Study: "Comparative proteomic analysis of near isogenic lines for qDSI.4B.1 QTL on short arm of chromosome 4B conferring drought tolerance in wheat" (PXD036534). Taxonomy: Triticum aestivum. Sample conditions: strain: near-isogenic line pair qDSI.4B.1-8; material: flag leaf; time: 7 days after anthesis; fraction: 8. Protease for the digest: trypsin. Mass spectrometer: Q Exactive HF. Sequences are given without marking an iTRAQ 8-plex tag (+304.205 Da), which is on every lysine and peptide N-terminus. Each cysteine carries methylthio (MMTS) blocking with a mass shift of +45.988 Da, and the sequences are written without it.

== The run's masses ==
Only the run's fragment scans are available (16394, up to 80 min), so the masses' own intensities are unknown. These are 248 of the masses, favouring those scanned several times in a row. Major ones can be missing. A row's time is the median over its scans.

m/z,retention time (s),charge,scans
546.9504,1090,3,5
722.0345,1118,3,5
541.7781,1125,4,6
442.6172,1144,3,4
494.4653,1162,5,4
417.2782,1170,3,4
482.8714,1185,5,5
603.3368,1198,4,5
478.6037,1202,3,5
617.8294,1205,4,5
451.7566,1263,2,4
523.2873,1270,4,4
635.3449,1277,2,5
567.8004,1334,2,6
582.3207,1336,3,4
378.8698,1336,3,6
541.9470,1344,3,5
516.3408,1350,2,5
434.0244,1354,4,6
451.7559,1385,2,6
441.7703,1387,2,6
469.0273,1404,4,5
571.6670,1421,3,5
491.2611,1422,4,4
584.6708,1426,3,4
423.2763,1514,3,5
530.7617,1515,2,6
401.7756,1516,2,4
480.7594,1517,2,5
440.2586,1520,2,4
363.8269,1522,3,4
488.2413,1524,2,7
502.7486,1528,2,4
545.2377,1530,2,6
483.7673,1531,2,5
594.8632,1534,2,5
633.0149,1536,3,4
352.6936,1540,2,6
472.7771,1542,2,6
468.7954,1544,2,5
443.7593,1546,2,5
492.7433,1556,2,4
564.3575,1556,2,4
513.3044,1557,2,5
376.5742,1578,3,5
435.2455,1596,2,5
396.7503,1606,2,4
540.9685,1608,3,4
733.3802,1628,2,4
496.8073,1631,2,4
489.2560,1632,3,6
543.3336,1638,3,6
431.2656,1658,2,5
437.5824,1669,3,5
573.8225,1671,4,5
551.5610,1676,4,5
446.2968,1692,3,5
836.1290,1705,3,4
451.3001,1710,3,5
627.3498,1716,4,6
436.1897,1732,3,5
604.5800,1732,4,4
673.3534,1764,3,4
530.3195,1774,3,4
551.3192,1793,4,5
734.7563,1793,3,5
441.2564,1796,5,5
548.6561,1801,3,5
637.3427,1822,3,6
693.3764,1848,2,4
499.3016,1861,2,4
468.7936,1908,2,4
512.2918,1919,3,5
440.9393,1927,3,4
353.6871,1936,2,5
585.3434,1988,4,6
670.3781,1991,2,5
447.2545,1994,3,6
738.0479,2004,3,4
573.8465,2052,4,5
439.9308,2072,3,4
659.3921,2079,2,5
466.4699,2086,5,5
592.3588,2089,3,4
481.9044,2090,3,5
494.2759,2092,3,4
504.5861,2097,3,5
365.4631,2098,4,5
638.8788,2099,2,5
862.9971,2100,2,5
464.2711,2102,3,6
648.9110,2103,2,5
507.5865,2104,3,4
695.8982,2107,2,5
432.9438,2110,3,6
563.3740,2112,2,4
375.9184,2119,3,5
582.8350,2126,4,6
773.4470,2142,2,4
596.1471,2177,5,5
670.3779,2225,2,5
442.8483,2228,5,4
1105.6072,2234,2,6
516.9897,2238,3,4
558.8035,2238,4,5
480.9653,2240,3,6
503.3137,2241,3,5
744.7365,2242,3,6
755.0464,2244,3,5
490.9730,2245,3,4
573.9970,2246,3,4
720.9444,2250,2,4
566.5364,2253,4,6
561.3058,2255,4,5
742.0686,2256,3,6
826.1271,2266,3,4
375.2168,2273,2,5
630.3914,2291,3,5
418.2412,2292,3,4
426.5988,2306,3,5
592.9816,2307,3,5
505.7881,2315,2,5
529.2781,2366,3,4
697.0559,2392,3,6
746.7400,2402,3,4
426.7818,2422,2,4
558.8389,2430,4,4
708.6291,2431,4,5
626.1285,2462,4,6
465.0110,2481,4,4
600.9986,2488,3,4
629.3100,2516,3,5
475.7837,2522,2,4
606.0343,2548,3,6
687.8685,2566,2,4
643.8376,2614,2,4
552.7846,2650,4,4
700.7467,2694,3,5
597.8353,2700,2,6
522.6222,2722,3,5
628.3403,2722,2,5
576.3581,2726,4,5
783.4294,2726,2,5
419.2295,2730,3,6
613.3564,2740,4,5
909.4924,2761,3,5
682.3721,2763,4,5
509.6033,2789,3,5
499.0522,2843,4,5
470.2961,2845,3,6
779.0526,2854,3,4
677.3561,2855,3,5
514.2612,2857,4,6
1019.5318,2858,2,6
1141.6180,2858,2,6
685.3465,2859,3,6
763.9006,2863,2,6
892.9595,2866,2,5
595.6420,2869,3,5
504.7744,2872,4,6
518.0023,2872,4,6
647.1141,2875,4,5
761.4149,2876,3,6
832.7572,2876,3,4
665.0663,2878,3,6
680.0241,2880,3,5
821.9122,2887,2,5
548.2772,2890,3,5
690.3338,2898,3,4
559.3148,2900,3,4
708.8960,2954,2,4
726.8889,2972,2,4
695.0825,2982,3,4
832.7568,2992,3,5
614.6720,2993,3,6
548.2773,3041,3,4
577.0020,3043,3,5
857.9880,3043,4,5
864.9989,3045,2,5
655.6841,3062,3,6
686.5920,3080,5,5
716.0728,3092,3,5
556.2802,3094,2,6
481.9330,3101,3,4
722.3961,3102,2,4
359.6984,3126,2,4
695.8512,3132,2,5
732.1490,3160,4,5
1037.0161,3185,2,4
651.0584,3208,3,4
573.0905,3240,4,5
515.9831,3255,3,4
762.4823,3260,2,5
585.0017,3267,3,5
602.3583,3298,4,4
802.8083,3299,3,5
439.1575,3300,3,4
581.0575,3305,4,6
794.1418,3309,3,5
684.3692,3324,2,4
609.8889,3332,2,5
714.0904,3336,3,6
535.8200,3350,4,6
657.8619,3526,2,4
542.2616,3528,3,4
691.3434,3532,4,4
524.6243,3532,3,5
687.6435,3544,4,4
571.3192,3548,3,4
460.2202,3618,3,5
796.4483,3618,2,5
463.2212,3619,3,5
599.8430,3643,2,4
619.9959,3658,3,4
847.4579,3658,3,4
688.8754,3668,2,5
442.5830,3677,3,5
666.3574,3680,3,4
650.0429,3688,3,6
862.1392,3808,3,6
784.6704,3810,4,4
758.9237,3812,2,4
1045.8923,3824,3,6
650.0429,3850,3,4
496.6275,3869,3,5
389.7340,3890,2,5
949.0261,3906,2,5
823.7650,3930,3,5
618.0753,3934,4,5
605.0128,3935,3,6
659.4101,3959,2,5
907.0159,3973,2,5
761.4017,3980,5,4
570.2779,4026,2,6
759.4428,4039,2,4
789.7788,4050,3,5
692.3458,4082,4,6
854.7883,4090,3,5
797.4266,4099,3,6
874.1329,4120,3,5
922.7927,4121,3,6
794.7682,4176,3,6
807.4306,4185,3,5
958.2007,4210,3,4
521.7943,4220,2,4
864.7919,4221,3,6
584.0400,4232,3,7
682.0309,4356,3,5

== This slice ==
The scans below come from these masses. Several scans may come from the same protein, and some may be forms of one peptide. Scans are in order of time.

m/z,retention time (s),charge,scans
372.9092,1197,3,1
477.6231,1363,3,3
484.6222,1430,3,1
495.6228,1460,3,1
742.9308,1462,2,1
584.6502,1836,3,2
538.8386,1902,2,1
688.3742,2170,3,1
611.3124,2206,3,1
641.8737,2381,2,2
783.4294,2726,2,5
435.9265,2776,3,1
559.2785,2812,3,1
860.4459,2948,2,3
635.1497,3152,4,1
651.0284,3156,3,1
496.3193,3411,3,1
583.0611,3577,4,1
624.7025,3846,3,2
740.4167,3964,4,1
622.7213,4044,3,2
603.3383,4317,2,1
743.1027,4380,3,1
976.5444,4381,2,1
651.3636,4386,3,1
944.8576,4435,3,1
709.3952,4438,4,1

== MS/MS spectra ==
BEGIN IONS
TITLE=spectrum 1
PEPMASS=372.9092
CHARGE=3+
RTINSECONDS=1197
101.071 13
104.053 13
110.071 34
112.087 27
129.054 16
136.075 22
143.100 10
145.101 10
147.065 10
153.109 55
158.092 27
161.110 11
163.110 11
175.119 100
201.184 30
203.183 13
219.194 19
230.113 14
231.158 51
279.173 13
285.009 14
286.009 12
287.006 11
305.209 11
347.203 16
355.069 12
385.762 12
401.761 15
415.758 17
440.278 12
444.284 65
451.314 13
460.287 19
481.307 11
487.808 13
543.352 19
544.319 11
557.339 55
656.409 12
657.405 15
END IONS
ID: RVPLTAR, 99%
Annotation: [(112.09, "imm R-NH3"), (158.09, "y1-NH3"), (175.12, "y1"), (231.16, "b1^2"), (279.17, "y5^2"), (305.21, "tag ion"), (347.20, "y3"), (385.76, "b4^2"), (460.29, "y4"), (543.35, "b2-NH3"), (557.34, "y5"), (656.41, "y6")]

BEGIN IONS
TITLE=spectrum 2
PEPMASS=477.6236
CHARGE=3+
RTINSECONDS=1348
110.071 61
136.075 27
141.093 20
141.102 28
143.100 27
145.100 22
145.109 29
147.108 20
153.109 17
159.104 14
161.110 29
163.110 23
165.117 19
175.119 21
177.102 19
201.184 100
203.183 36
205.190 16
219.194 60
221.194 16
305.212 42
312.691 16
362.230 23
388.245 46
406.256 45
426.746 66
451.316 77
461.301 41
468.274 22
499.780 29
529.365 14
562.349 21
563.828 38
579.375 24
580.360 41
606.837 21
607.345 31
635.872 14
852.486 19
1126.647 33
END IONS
ID: YRLDGAK, 95%
Annotation: [(136.08, "imm Y"), (305.21, "tag ion"), (312.69, "b2^2"), (426.75, "b4^2"), (451.32, "y1"), (468.27, "b1"), (562.35, "y3-NH3"), (579.38, "y3"), (607.35, "b2-NH3"), (852.49, "b4")]

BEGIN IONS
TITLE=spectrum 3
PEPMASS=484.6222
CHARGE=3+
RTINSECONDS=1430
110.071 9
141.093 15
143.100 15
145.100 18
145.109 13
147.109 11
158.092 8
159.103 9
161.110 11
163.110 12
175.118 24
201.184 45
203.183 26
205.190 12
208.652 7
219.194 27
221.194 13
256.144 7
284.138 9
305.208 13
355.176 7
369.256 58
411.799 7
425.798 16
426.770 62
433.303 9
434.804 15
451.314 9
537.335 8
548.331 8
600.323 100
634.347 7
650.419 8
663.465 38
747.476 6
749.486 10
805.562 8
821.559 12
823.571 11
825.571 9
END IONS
ID: KDPWAAR, 90%
Annotation: [(158.09, "y1-NH3"), (159.10, "y3^2"), (175.12, "y1"), (355.18, "int. PWA"), (369.26, "b1^2"), (426.77, "b2^2"), (600.32, "y5")]

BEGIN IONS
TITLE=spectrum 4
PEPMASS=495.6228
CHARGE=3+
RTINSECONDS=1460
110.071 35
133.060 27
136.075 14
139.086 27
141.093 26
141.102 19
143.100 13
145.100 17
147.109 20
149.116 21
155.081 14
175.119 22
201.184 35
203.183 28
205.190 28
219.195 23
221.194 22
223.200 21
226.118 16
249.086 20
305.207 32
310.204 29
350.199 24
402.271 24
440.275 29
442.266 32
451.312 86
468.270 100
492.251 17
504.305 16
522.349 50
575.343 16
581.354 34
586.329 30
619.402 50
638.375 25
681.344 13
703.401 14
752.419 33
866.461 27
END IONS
ID: GAAAAGPVPQVSR, 90%
Annotation: [(175.12, "y1"), (504.31, "b3"), (575.34, "b4"), (586.33, "y5"), (703.40, "b6")]

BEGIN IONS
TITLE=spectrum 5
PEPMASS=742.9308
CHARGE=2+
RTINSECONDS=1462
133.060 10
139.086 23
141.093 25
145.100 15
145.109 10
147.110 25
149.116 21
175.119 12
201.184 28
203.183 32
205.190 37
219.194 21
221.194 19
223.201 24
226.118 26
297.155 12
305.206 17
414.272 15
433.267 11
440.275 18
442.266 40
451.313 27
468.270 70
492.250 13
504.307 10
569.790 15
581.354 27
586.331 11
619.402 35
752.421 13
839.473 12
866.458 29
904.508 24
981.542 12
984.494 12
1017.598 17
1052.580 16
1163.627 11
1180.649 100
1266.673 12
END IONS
Same neutral mass as scan 4, in a different charge state and at about the same time. Shared peaks include scan 4's b3, y1 and y5.
ID: GAAAAGPVPQVSR, 90%
Annotation: [(175.12, "y1"), (433.27, "b2"), (504.31, "b3"), (586.33, "y5"), (839.47, "y8"), (981.54, "y10"), (1052.58, "y11")]

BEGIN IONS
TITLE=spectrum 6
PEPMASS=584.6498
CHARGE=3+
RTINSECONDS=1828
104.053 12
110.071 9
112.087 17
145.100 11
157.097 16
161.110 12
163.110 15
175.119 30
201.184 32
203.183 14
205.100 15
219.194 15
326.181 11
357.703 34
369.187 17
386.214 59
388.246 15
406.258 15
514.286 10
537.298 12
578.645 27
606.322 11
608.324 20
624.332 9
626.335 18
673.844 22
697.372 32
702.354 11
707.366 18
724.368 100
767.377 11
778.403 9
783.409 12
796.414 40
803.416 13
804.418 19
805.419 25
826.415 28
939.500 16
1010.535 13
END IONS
ID: TMSTALEATRPGGR, 99%
Annotation: [(104.05, "imm M"), (112.09, "imm R-NH3"), (175.12, "y1"), (357.70, "y7^2"), (369.19, "y4-NH3"), (386.21, "y4"), (406.26, "b1"), (514.29, "y10^2"), (537.30, "b2"), (578.65, "prec-H2O^3"), (606.32, "b3-H2O"), (608.32, "y12^2"), (624.33, "b3"), (626.34, "y6-NH3"), (673.84, "y13^2"), (697.37, "y7-NH3"), (707.37, "b4-H2O"), (778.40, "b5-H2O"), (796.41, "b5"), (826.42, "y8-NH3"), (939.50, "y9-NH3"), (1010.54, "y10-NH3")]

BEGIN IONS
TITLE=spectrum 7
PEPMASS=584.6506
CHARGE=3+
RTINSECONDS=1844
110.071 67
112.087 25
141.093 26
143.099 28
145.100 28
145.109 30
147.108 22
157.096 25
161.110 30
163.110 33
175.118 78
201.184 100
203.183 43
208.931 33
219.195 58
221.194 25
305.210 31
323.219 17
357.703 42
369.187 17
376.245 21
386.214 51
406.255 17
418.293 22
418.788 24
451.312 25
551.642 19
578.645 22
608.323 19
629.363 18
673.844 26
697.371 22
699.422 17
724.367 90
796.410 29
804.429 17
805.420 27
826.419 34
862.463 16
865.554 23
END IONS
Same precursor as scan 6 and at about the same time. The peaks in common include that scan's b1, b5, y1, y4, y7^2, y12^2 and y13^2.
ID: TMSTALEATRPGGR, 90%
Annotation: [(112.09, "imm R-NH3"), (175.12, "y1"), (305.21, "tag ion"), (357.70, "y7^2"), (369.19, "y4-NH3"), (386.21, "y4"), (406.26, "b1"), (578.65, "prec-H2O^3"), (608.32, "y12^2"), (673.84, "y13^2"), (697.37, "y7-NH3"), (796.41, "b5"), (826.42, "y8-NH3")]

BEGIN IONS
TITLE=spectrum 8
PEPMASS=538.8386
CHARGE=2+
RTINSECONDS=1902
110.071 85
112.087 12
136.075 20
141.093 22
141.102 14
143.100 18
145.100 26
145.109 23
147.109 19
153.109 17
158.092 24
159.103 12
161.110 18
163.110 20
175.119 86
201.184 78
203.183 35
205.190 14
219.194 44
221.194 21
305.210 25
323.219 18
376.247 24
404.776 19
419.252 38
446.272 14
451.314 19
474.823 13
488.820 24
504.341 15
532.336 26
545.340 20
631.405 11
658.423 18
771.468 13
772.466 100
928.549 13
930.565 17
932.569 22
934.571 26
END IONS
ID: NIVGTLR, 95%
Annotation: [(112.09, "imm R-NH3"), (158.09, "y1-NH3"), (175.12, "y1"), (305.21, "tag ion"), (419.25, "b1"), (446.27, "y4"), (504.34, "a2"), (532.34, "b2"), (545.34, "y5"), (631.41, "b3"), (658.42, "y6"), (771.47, "b5-H2O")]

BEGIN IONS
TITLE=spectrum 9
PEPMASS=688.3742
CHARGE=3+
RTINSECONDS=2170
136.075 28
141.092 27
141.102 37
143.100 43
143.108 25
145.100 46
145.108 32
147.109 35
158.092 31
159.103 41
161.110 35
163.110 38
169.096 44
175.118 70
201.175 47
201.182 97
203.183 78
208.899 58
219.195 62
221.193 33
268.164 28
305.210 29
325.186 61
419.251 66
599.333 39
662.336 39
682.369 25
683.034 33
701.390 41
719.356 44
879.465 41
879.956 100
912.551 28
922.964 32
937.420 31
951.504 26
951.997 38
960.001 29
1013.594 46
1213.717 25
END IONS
ID: NAGDGMSITTFGKR, 99%
Annotation: [(158.09, "y1-NH3"), (175.12, "y1"), (305.21, "tag ion"), (419.25, "b1"), (662.34, "b4"), (682.37, "prec-H2O^3"), (701.39, "y10^2"), (719.36, "b5"), (912.55, "y5"), (937.42, "b7"), (1013.59, "y6"), (1213.72, "y8")]

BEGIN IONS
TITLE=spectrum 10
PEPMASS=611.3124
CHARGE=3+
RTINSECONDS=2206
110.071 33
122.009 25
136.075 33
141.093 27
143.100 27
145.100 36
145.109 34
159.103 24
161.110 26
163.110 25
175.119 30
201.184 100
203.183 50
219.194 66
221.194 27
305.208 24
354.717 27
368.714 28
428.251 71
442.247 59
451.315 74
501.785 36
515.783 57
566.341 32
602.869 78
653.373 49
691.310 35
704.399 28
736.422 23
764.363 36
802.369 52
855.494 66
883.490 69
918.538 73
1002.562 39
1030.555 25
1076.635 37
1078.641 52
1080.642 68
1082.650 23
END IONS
ID: RSSTFFCSDK, 99%
Annotation: [(305.21, "tag ion"), (368.71, "b4^2"), (442.25, "b5^2"), (451.32, "y1"), (515.78, "b6^2"), (566.34, "y2"), (653.37, "y3"), (691.31, "b9^2"), (736.42, "b4"), (802.37, "y4"), (855.49, "a5"), (883.49, "b5"), (1002.56, "a6"), (1030.56, "b6")]

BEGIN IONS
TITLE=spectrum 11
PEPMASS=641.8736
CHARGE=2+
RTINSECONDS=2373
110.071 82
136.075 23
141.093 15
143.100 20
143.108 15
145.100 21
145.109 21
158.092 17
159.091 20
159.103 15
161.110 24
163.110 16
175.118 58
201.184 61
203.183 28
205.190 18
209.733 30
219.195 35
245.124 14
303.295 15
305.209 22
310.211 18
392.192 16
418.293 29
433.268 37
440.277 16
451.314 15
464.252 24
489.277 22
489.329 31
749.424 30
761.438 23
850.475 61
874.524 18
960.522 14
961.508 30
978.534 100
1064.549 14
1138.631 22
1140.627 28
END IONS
ID: QTGGLLFSR, 99%
Annotation: [(158.09, "y1-NH3"), (175.12, "y1"), (245.12, "y2-NH3"), (305.21, "tag ion"), (392.19, "y3-NH3"), (433.27, "b1"), (749.42, "y7"), (761.44, "b5"), (850.48, "y8"), (874.52, "b6")]

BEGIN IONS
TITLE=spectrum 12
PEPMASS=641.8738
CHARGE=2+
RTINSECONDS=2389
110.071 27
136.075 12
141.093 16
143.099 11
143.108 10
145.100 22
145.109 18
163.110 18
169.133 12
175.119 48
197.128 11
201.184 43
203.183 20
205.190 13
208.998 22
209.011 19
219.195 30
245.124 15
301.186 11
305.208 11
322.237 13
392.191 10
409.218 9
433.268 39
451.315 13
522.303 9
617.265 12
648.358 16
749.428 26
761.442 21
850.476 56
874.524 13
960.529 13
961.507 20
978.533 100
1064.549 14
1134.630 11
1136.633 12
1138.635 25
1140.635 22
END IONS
Same precursor as scan 11 and at about the same time. The peaks in common include that scan's b1, b5, b6, y1, y7 and y8.
ID: QTGGLLFSR, 99%
Annotation: [(175.12, "y1"), (245.12, "y2-NH3"), (392.19, "y3-NH3"), (409.22, "y3"), (433.27, "b1"), (522.30, "y4"), (648.36, "b4"), (749.43, "y7"), (761.44, "b5"), (850.48, "y8"), (874.52, "b6")]

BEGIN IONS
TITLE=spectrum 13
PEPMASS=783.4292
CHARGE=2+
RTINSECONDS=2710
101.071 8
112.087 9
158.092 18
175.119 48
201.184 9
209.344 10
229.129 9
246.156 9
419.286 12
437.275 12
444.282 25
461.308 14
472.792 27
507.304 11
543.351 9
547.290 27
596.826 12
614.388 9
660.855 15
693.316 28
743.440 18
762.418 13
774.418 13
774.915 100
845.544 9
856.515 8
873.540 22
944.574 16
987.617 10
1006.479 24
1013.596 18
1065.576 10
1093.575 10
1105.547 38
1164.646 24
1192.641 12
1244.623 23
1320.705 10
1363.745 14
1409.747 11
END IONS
ID: RVSSASDELAAR, 65%
Annotation: [(112.09, "imm R-NH3"), (158.09, "y1-NH3"), (175.12, "y1"), (229.13, "y2-NH3"), (246.16, "y2"), (461.31, "b1"), (543.35, "b2-NH3"), (660.86, "b10^2"), (774.42, "prec-H2O^2"), (774.92, "prec-NH3^2"), (1006.48, "y10"), (1105.55, "y11"), (1320.71, "b10")]

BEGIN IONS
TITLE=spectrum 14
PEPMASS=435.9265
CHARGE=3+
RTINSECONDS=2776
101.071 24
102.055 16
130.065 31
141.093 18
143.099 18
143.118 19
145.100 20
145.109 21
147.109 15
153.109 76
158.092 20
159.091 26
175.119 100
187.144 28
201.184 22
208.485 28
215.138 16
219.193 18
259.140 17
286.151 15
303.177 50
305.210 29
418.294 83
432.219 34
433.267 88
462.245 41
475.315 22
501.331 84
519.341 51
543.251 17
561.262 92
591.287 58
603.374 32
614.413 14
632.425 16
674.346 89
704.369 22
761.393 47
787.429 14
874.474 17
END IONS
ID: LTIIEEQR, 99%
Annotation: [(101.07, "imm Q"), (102.06, "imm E"), (158.09, "y1-NH3"), (175.12, "y1"), (187.14, "int. TI-CO"), (215.14, "int. TI"), (286.15, "y2-NH3"), (303.18, "y2"), (305.21, "tag ion"), (418.29, "b1"), (432.22, "y3"), (501.33, "b2-H2O"), (519.34, "b2"), (543.25, "y4-H2O"), (561.26, "y4"), (614.41, "b3-H2O"), (632.43, "b3"), (674.35, "y5"), (787.43, "y6")]
Probably mixed in: QLGLEWTR, 3+, precursor 436.25. Ions: y3 462.25, y4 591.29, b3 603.37, y5 704.37, y6 761.39, y7 874.47

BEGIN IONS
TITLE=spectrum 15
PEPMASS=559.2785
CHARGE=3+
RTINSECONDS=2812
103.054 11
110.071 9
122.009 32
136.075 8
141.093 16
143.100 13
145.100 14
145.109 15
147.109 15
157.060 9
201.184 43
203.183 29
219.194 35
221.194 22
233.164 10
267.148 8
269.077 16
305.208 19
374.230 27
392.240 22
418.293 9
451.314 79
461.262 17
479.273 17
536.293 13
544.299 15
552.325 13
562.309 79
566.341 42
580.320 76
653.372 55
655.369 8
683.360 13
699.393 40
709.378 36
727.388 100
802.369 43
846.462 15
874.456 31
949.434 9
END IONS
Against scan 10, the neutral mass is about 156.10 Da lighter. The peaks in common include scan 10's y1, y2, y3 and y4. Moved by the same mass: scan 10's b4 to 580.32 (b3 here), b5 to 727.39 (b4 here), b6 to 874.46 (b5 here).
ID: SSTFFCSDK, 99%
Annotation: [(305.21, "tag ion"), (392.24, "b1"), (451.31, "y1"), (461.26, "b2-H2O"), (479.27, "b2"), (552.33, "a3"), (562.31, "b3-H2O"), (566.34, "y2"), (580.32, "b3"), (653.37, "y3"), (699.39, "a4"), (709.38, "b4-H2O"), (727.39, "b4"), (802.37, "y4"), (846.46, "a5"), (874.46, "b5"), (949.43, "y5")]

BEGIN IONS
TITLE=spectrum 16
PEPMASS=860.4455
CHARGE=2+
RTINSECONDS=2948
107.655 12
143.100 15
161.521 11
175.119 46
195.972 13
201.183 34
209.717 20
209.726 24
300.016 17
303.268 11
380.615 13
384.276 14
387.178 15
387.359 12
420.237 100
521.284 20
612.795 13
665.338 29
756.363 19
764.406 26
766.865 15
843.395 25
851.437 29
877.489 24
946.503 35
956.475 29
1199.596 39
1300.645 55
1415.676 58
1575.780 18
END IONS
ID: DTSGVLSPYSFSR, 99%
Annotation: [(175.12, "y1"), (420.24, "b1"), (521.28, "b2"), (665.34, "b4"), (756.36, "y6"), (764.41, "b5"), (843.40, "y7"), (851.44, "prec-H2O^2"), (877.49, "b6"), (946.50, "b7-H2O"), (956.48, "y8"), (1199.60, "y11"), (1300.65, "y12")]

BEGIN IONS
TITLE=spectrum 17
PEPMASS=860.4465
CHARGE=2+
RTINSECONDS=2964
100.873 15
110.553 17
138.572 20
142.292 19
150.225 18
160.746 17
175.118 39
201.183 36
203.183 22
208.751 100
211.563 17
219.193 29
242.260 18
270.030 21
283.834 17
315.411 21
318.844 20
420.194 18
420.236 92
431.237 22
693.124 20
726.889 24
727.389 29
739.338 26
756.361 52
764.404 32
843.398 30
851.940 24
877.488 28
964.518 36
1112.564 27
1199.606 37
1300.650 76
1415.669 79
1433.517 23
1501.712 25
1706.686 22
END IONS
Same precursor as scan 16 and at about the same time. Recurring here: that scan's b1, b5, b6, y1, y6, y7, y11 and y12.
ID: DTSGVLSPYSFSR, 99%
Annotation: [(175.12, "y1"), (420.24, "b1"), (739.34, "y6-NH3"), (756.36, "y6"), (764.40, "b5"), (843.40, "y7"), (851.94, "prec-NH3^2"), (877.49, "b6"), (964.52, "b7"), (1112.56, "y10"), (1199.61, "y11"), (1300.65, "y12")]

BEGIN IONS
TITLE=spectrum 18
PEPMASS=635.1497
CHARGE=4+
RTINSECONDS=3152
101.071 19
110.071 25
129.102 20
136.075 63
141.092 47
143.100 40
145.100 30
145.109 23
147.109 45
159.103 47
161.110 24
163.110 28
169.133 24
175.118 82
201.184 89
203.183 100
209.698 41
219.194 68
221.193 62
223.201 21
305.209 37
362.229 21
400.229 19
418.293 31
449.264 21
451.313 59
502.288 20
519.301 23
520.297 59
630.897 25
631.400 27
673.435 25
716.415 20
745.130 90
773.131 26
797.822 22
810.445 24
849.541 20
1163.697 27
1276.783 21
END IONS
ID: GSAPVKLLTNVEKLR, 99%
Annotation: [(175.12, "y1"), (305.21, "tag ion"), (362.23, "b1"), (449.26, "b2"), (502.29, "b3-H2O"), (520.30, "b3"), (630.90, "prec-NH3^4"), (631.40, "b7^2"), (673.44, "y12^3"), (716.42, "b5"), (849.54, "y4"), (1163.70, "y7"), (1276.78, "y8")]

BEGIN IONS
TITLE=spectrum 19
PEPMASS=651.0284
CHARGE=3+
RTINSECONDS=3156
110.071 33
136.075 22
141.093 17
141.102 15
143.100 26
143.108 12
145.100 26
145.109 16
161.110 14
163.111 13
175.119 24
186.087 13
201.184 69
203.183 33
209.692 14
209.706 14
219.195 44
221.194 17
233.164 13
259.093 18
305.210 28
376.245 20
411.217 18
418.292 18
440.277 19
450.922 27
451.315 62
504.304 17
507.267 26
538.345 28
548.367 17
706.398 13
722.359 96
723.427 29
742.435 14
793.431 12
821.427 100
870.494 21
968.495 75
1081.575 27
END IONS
ID: SDSQVFLFANSK, 99%
Annotation: [(186.09, "int. AN"), (305.21, "tag ion"), (451.32, "y1"), (507.27, "b2"), (538.35, "y2"), (706.40, "y4-NH3"), (722.36, "b4"), (723.43, "y4"), (793.43, "a5"), (821.43, "b5"), (870.49, "y5"), (968.50, "b6"), (1081.58, "b7")]

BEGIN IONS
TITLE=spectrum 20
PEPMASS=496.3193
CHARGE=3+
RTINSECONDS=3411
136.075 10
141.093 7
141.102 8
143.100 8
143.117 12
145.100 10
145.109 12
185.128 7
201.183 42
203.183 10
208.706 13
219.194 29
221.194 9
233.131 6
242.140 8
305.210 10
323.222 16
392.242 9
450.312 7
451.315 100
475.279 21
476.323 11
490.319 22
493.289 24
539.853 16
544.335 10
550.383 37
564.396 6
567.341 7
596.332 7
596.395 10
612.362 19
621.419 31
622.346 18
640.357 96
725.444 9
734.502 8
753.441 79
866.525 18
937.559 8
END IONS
ID: STFLLAVK, 99%
Annotation: [(185.13, "int. LA"), (305.21, "tag ion"), (392.24, "b1"), (451.32, "y1"), (475.28, "b2-H2O"), (493.29, "b2"), (550.38, "y2"), (612.36, "a3"), (621.42, "y3"), (622.35, "b3-H2O"), (640.36, "b3"), (725.44, "a4"), (734.50, "y4"), (753.44, "b4"), (866.53, "b5"), (937.56, "b6")]

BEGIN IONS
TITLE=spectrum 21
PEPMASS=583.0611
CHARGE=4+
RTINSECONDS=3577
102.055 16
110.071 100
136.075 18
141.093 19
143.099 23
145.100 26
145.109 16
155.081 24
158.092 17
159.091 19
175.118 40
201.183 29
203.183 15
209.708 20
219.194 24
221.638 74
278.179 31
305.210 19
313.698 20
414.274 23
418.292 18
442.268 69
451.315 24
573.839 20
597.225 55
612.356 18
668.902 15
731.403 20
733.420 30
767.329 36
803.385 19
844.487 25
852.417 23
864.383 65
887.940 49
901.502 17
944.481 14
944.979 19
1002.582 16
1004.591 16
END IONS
ID: HLAVGDRVALEPGISCWR, 99%
Annotation: [(102.06, "imm E"), (110.07, "imm H"), (155.08, "int. PG"), (158.09, "y1-NH3"), (159.09, "imm W"), (175.12, "y1"), (221.64, "b1^2"), (278.18, "b2^2"), (305.21, "tag ion"), (313.70, "b3^2"), (414.27, "a1"), (442.27, "b1"), (597.23, "y4"), (612.36, "b9^2"), (668.90, "b10^2"), (733.42, "b11^2"), (767.33, "y6"), (852.42, "y15^2"), (864.38, "y7"), (887.94, "y16^2"), (901.50, "b15-H2O^2"), (944.48, "y17^2"), (944.98, "y17^2 M+1")]

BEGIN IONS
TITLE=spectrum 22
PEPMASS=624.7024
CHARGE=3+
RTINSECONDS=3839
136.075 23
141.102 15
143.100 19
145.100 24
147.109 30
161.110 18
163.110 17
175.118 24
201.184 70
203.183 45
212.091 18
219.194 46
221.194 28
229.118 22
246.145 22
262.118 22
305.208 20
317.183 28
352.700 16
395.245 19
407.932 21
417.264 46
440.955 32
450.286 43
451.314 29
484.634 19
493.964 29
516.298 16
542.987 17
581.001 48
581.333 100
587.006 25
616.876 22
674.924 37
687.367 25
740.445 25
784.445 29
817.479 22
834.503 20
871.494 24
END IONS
ID: GRDAIKVMFNL, 99%
Annotation: [(229.12, "y2-NH3"), (246.15, "y2"), (305.21, "tag ion"), (317.18, "b3^2"), (352.70, "b4^2"), (616.88, "b6-NH3^2"), (674.92, "b7^2"), (687.37, "b4-NH3"), (740.45, "b8^2"), (817.48, "b5")]

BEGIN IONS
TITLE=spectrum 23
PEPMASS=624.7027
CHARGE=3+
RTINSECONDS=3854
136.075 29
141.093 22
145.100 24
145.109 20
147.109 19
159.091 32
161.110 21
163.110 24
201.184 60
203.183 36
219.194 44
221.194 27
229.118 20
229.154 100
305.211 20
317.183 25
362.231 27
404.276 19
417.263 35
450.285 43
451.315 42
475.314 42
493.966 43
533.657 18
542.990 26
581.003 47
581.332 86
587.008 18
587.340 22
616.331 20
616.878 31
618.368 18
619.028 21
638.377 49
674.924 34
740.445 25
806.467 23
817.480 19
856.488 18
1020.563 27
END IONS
The same precursor as scan 22 and at about the same time. Shared peaks include that scan's b3^2, b5, b7^2 and b8^2.
ID: GRDAIKVMFNL, 99%
Annotation: [(229.12, "y2-NH3"), (305.21, "tag ion"), (317.18, "b3^2"), (362.23, "b1"), (616.33, "b3-NH3"), (616.88, "b6-NH3^2"), (619.03, "prec-NH3^3"), (674.92, "b7^2"), (740.45, "b8^2"), (817.48, "b5")]

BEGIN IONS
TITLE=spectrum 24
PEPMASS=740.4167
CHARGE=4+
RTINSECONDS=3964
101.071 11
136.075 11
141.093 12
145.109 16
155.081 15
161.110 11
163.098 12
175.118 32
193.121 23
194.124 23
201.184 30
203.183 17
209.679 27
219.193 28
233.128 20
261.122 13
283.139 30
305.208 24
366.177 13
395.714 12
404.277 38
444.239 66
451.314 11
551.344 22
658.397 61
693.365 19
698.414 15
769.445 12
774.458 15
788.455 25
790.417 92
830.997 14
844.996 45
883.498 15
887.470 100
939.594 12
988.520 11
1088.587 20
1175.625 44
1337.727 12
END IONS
ID: VFFANKPYLPGQTPPGLQGYR, 99%
Annotation: [(101.07, "imm Q"), (136.08, "imm Y"), (155.08, "int. PG"), (175.12, "y1"), (233.13, "int. PY-CO"), (261.12, "int. PY"), (283.14, "int. PGQ"), (366.18, "int. FFA"), (395.71, "y7^2"), (404.28, "b1"), (444.24, "y8^2"), (551.34, "b2"), (658.40, "b6^2"), (693.37, "y6"), (698.41, "b3"), (769.45, "b4"), (788.46, "b8^2"), (790.42, "y7"), (845.00, "b9^2"), (883.50, "b5"), (887.47, "y8"), (988.52, "y9")]

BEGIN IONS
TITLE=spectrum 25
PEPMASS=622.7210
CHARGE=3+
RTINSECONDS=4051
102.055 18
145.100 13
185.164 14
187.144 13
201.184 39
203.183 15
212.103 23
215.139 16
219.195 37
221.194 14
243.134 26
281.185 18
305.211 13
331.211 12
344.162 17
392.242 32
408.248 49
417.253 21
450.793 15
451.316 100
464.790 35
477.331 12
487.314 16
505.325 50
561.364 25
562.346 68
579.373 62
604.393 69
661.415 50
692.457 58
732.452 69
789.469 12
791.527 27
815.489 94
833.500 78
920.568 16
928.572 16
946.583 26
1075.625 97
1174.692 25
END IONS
ID: SIVGATLEVIQK, 99%
Annotation: [(102.06, "imm E"), (187.14, "int. TL-CO"), (215.14, "int. TL"), (243.13, "int. LE"), (305.21, "tag ion"), (392.24, "b1"), (451.32, "y1"), (477.33, "a2"), (487.31, "b2-H2O"), (505.33, "b2"), (561.36, "y2-H2O"), (562.35, "y2-NH3"), (579.37, "y2"), (604.39, "b3"), (661.42, "b4"), (692.46, "y3"), (732.45, "b5"), (791.53, "y4"), (815.49, "b6-H2O"), (833.50, "b6"), (920.57, "y5"), (928.57, "b7-H2O"), (946.58, "b7"), (1075.63, "b8"), (1174.69, "b9")]

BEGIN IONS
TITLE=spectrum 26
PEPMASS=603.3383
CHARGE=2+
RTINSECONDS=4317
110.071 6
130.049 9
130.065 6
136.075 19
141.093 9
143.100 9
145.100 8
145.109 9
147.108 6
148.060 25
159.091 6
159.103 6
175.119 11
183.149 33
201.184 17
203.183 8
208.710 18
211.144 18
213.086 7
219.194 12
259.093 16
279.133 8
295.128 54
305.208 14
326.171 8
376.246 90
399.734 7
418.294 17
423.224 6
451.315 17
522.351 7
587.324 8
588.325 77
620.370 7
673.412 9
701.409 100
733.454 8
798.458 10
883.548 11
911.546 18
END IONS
ID: APDLPIFE, 99%
Annotation: [(130.05, "y1-H2O"), (148.06, "y1"), (183.15, "int. LP-CO"), (211.14, "int. LP"), (213.09, "int. PD"), (295.13, "y2"), (305.21, "tag ion"), (326.17, "int. PDL"), (376.25, "b1"), (423.22, "int. PDLP"), (588.33, "b3"), (673.41, "a4"), (701.41, "b4"), (798.46, "b5"), (883.55, "a6"), (911.55, "b6")]

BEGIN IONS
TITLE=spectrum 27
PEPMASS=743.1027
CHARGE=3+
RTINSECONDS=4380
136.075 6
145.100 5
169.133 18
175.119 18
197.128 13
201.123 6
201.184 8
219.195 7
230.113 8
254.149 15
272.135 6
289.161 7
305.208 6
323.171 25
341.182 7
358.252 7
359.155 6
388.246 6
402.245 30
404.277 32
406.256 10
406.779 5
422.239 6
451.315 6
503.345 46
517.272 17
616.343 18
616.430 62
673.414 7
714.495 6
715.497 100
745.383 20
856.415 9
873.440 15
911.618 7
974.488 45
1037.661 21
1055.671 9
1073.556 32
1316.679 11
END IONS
ID: VVIVPVGSVVTQEVDLNR, 99%
Annotation: [(169.13, "int. VP-CO"), (175.12, "y1"), (197.13, "int. VP"), (201.12, "int. VT"), (230.11, "int. TQ"), (254.15, "int. PVG"), (272.14, "y2-NH3"), (289.16, "y2"), (341.18, "int. PVGS"), (359.16, "int. TQE"), (402.25, "y3"), (404.28, "b1"), (503.35, "b2"), (517.27, "y4"), (616.34, "y5"), (616.43, "b3"), (715.50, "b4"), (745.38, "y6"), (856.42, "y7-NH3"), (873.44, "y7"), (911.62, "b6"), (974.49, "y8"), (1037.66, "b8-H2O"), (1055.67, "b8"), (1073.56, "y9"), (1316.68, "y12")]

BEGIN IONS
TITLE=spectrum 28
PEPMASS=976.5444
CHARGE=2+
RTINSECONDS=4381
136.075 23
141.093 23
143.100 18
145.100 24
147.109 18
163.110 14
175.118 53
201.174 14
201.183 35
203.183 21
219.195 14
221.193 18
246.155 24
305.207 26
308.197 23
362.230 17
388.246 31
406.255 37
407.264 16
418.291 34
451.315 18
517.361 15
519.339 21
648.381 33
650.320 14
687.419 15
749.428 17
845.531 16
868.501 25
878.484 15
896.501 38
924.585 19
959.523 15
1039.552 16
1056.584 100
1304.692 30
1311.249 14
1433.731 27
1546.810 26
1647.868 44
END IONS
ID: TIETFPPIVFAGEAR, 99%
Annotation: [(175.12, "y1"), (246.16, "y2"), (308.20, "int. PPI"), (406.26, "b1"), (407.26, "int. PPIV"), (519.34, "b2"), (648.38, "b3"), (650.32, "y6"), (749.43, "b4"), (868.50, "a5"), (878.48, "b5-H2O"), (896.50, "b5"), (959.52, "y9"), (1039.55, "y10-NH3"), (1056.58, "y10"), (1304.69, "y12"), (1433.73, "y13"), (1546.81, "y14")]

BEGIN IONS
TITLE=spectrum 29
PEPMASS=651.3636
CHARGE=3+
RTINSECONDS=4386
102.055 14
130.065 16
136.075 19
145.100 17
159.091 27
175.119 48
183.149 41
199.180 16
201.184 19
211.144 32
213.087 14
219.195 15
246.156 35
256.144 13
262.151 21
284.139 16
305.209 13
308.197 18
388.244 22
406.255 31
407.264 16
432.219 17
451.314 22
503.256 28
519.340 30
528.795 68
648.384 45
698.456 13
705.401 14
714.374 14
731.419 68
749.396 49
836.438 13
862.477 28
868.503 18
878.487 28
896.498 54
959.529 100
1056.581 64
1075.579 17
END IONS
Same neutral mass as scan 28, in a different charge state and at about the same time. Shared peaks include scan 28's b1, b2, b3, b5, y1, y2, y9 and y10.
ID: TIETFPPIVFAGEAR, 99%
Annotation: [(102.06, "imm E"), (175.12, "y1"), (183.15, "int. PI-CO"), (211.14, "int. PI"), (246.16, "y2"), (305.21, "tag ion"), (308.20, "int. PPI"), (406.26, "b1"), (407.26, "int. PPIV"), (432.22, "y4"), (503.26, "y5"), (519.34, "b2"), (528.80, "y10^2"), (648.38, "b3"), (731.42, "b4-H2O"), (749.40, "y7"), (862.48, "y8"), (868.50, "a5"), (878.49, "b5-H2O"), (896.50, "b5"), (959.53, "y9"), (1056.58, "y10")]

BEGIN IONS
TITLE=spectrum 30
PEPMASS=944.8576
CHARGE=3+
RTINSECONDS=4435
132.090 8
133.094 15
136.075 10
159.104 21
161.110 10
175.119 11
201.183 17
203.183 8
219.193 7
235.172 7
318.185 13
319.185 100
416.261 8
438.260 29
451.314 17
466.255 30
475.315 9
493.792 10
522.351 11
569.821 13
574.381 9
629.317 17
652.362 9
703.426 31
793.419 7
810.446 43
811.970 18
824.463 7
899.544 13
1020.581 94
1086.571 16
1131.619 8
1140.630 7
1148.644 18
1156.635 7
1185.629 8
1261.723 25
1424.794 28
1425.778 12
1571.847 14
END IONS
ID: GIVEPVSSTFVNLVNADYTAK, 90%
Annotation: [(136.08, "imm Y"), (451.31, "y1"), (475.32, "b2"), (522.35, "y2"), (574.38, "b3"), (703.43, "b4"), (899.54, "b6"), (1086.57, "y7"), (1156.64, "b9-H2O"), (1185.63, "y8")]

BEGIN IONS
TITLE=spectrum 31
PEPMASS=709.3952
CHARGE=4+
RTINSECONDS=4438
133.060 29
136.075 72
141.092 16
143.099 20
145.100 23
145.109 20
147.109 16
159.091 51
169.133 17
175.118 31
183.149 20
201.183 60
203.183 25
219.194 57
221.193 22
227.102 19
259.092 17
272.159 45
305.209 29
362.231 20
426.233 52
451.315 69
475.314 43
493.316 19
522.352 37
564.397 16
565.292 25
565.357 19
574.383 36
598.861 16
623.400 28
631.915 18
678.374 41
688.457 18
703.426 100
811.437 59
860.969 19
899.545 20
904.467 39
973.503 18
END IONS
ID: GIVEPVSSTFVNLVNADYTAK at M+2, 85%
Annotation: [(136.08, "imm Y"), (305.21, "tag ion"), (362.23, "b1"), (451.32, "y1"), (475.31, "b2"), (522.35, "y2"), (574.38, "b3"), (623.40, "y3"), (703.43, "b4"), (899.55, "b6")]

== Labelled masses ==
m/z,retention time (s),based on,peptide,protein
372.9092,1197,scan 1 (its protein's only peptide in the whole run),RVPLTAR,Uncharacterized protein (A0A3B6HTY0) (rests on one peptide)
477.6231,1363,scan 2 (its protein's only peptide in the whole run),YRLDGAK,40S ribosomal protein S7 (Q5I7K2) (rests on one peptide)
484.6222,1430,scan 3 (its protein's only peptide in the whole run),KDPWAAR,Chromo domain-containing protein (A0A9R1MLW8) (rests on one peptide)
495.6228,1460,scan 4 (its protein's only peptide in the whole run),GAAAAGPVPQVSR,GBF-interacting protein 1 N-terminal domain-containing protein (A0A3B5Y6C9) (rests on one peptide)
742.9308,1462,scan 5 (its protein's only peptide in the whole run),GAAAAGPVPQVSR,GBF-interacting protein 1 N-terminal domain-containing protein (A0A3B5Y6C9) (rests on one peptide)
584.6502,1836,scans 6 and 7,TMSTALEATRPGGR,Enoyl reductase (ER) domain-containing protein (A0A3B6SJT3)
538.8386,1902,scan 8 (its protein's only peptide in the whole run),NIVGTLR,U6 snRNA-associated Sm-like protein LSm8 (W5AJB5) (rests on one peptide)
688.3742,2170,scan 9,NAGDGMSITTFGKR,"Protein CHUP1, chloroplastic (A0A3B5Y6Q1)"
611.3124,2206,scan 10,RSSTFFCSDK,"Ferredoxin-thioredoxin reductase catalytic chain, chloroplastic (A0A3B6QAX3)"
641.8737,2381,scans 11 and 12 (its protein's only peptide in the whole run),QTGGLLFSR,P-type Ca(2+) transporter (A0A9R1G8H3) (rests on one peptide)
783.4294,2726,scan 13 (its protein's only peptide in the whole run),RVSSASDELAAR (uncertain),"Uncharacterized protein (A0A9R1L5I9), if the peptide is right (rests on one peptide)"
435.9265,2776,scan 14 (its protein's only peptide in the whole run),LTIIEEQR,40S ribosomal protein S4 (A0A9R1DL88) (rests on one peptide)
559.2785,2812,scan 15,SSTFFCSDK,"Ferredoxin-thioredoxin reductase catalytic chain, chloroplastic (A0A3B6QAX3)"
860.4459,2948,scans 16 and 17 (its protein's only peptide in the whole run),DTSGVLSPYSFSR,cinnamyl-alcohol dehydrogenase (A0A9R1HHD8) (rests on one peptide)
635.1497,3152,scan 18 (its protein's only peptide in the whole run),GSAPVKLLTNVEKLR,Uncharacterized protein (A0A9R1KKC0) (rests on one peptide)
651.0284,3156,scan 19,SDSQVFLFANSK,TRASH domain-containing protein (W5CDW4)
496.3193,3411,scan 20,STFLLAVK,"Protein CHUP1, chloroplastic (A0A3B5Y6Q1)"
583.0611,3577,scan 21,HLAVGDRVALEPGISCWR,Enoyl reductase (ER) domain-containing protein (A0A3B6SJT3)
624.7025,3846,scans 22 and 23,GRDAIKVMFNL,Enoyl reductase (ER) domain-containing protein (A0A3B6SJT3)
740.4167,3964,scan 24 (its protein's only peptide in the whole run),VFFANKPYLPGQTPPGLQGYR,Lipoxygenase (A0A9R1LUR0) (rests on one peptide)
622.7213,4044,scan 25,SIVGATLEVIQK,TRASH domain-containing protein (W5CDW4)
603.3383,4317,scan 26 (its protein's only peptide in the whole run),APDLPIFE,Uncharacterized protein (A0A3B6NLQ3) (rests on one peptide)
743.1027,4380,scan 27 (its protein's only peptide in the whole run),VVIVPVGSVVTQEVDLNR,Subtilisin-chymotrypsin inhibitor-2A (A0A9R1DXL1) (rests on one peptide)
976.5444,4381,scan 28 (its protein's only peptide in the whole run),TIETFPPIVFAGEAR,Phospho-2-dehydro-3-deoxyheptonate aldolase (A0A9R1ER03) (rests on one peptide)
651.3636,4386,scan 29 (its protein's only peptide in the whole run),TIETFPPIVFAGEAR,Phospho-2-dehydro-3-deoxyheptonate aldolase (A0A9R1ER03) (rests on one peptide)
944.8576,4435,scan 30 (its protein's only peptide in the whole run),GIVEPVSSTFVNLVNADYTAK,D-3-phosphoglycerate dehydrogenase (A0A9R1JLF9) (rests on one peptide)
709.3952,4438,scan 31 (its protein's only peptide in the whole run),GIVEPVSSTFVNLVNADYTAK at M+2,D-3-phosphoglycerate dehydrogenase (A0A9R1JLF9) (rests on one peptide)

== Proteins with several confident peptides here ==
- Scans 6, 7, 21, 22 and 23: 3 peptides of Enoyl reductase (ER) domain-containing protein (LOC123155688, A0A3B6SJT3). These scans cover residues 95-112, 268-281 and 355-365 of its 365 residues.
- Scans 9 and 20: 2 peptides of Protein CHUP1, chloroplastic (LOC123069348, A0A3B5Y6Q1). These scans cover residues 467-480 and 716-723 of its 978 residues.
- Scans 10 and 15: 2 peptides of Ferredoxin-thioredoxin reductase catalytic chain, chloroplastic (LOC123142907, A0A3B6QAX3). These scans cover residues 64-73 of its 156 residues.
- Scans 19 and 25: 2 peptides of TRASH domain-containing protein (LOC123062408, W5CDW4). These scans cover residues 26-37 and 84-95 of its 162 residues.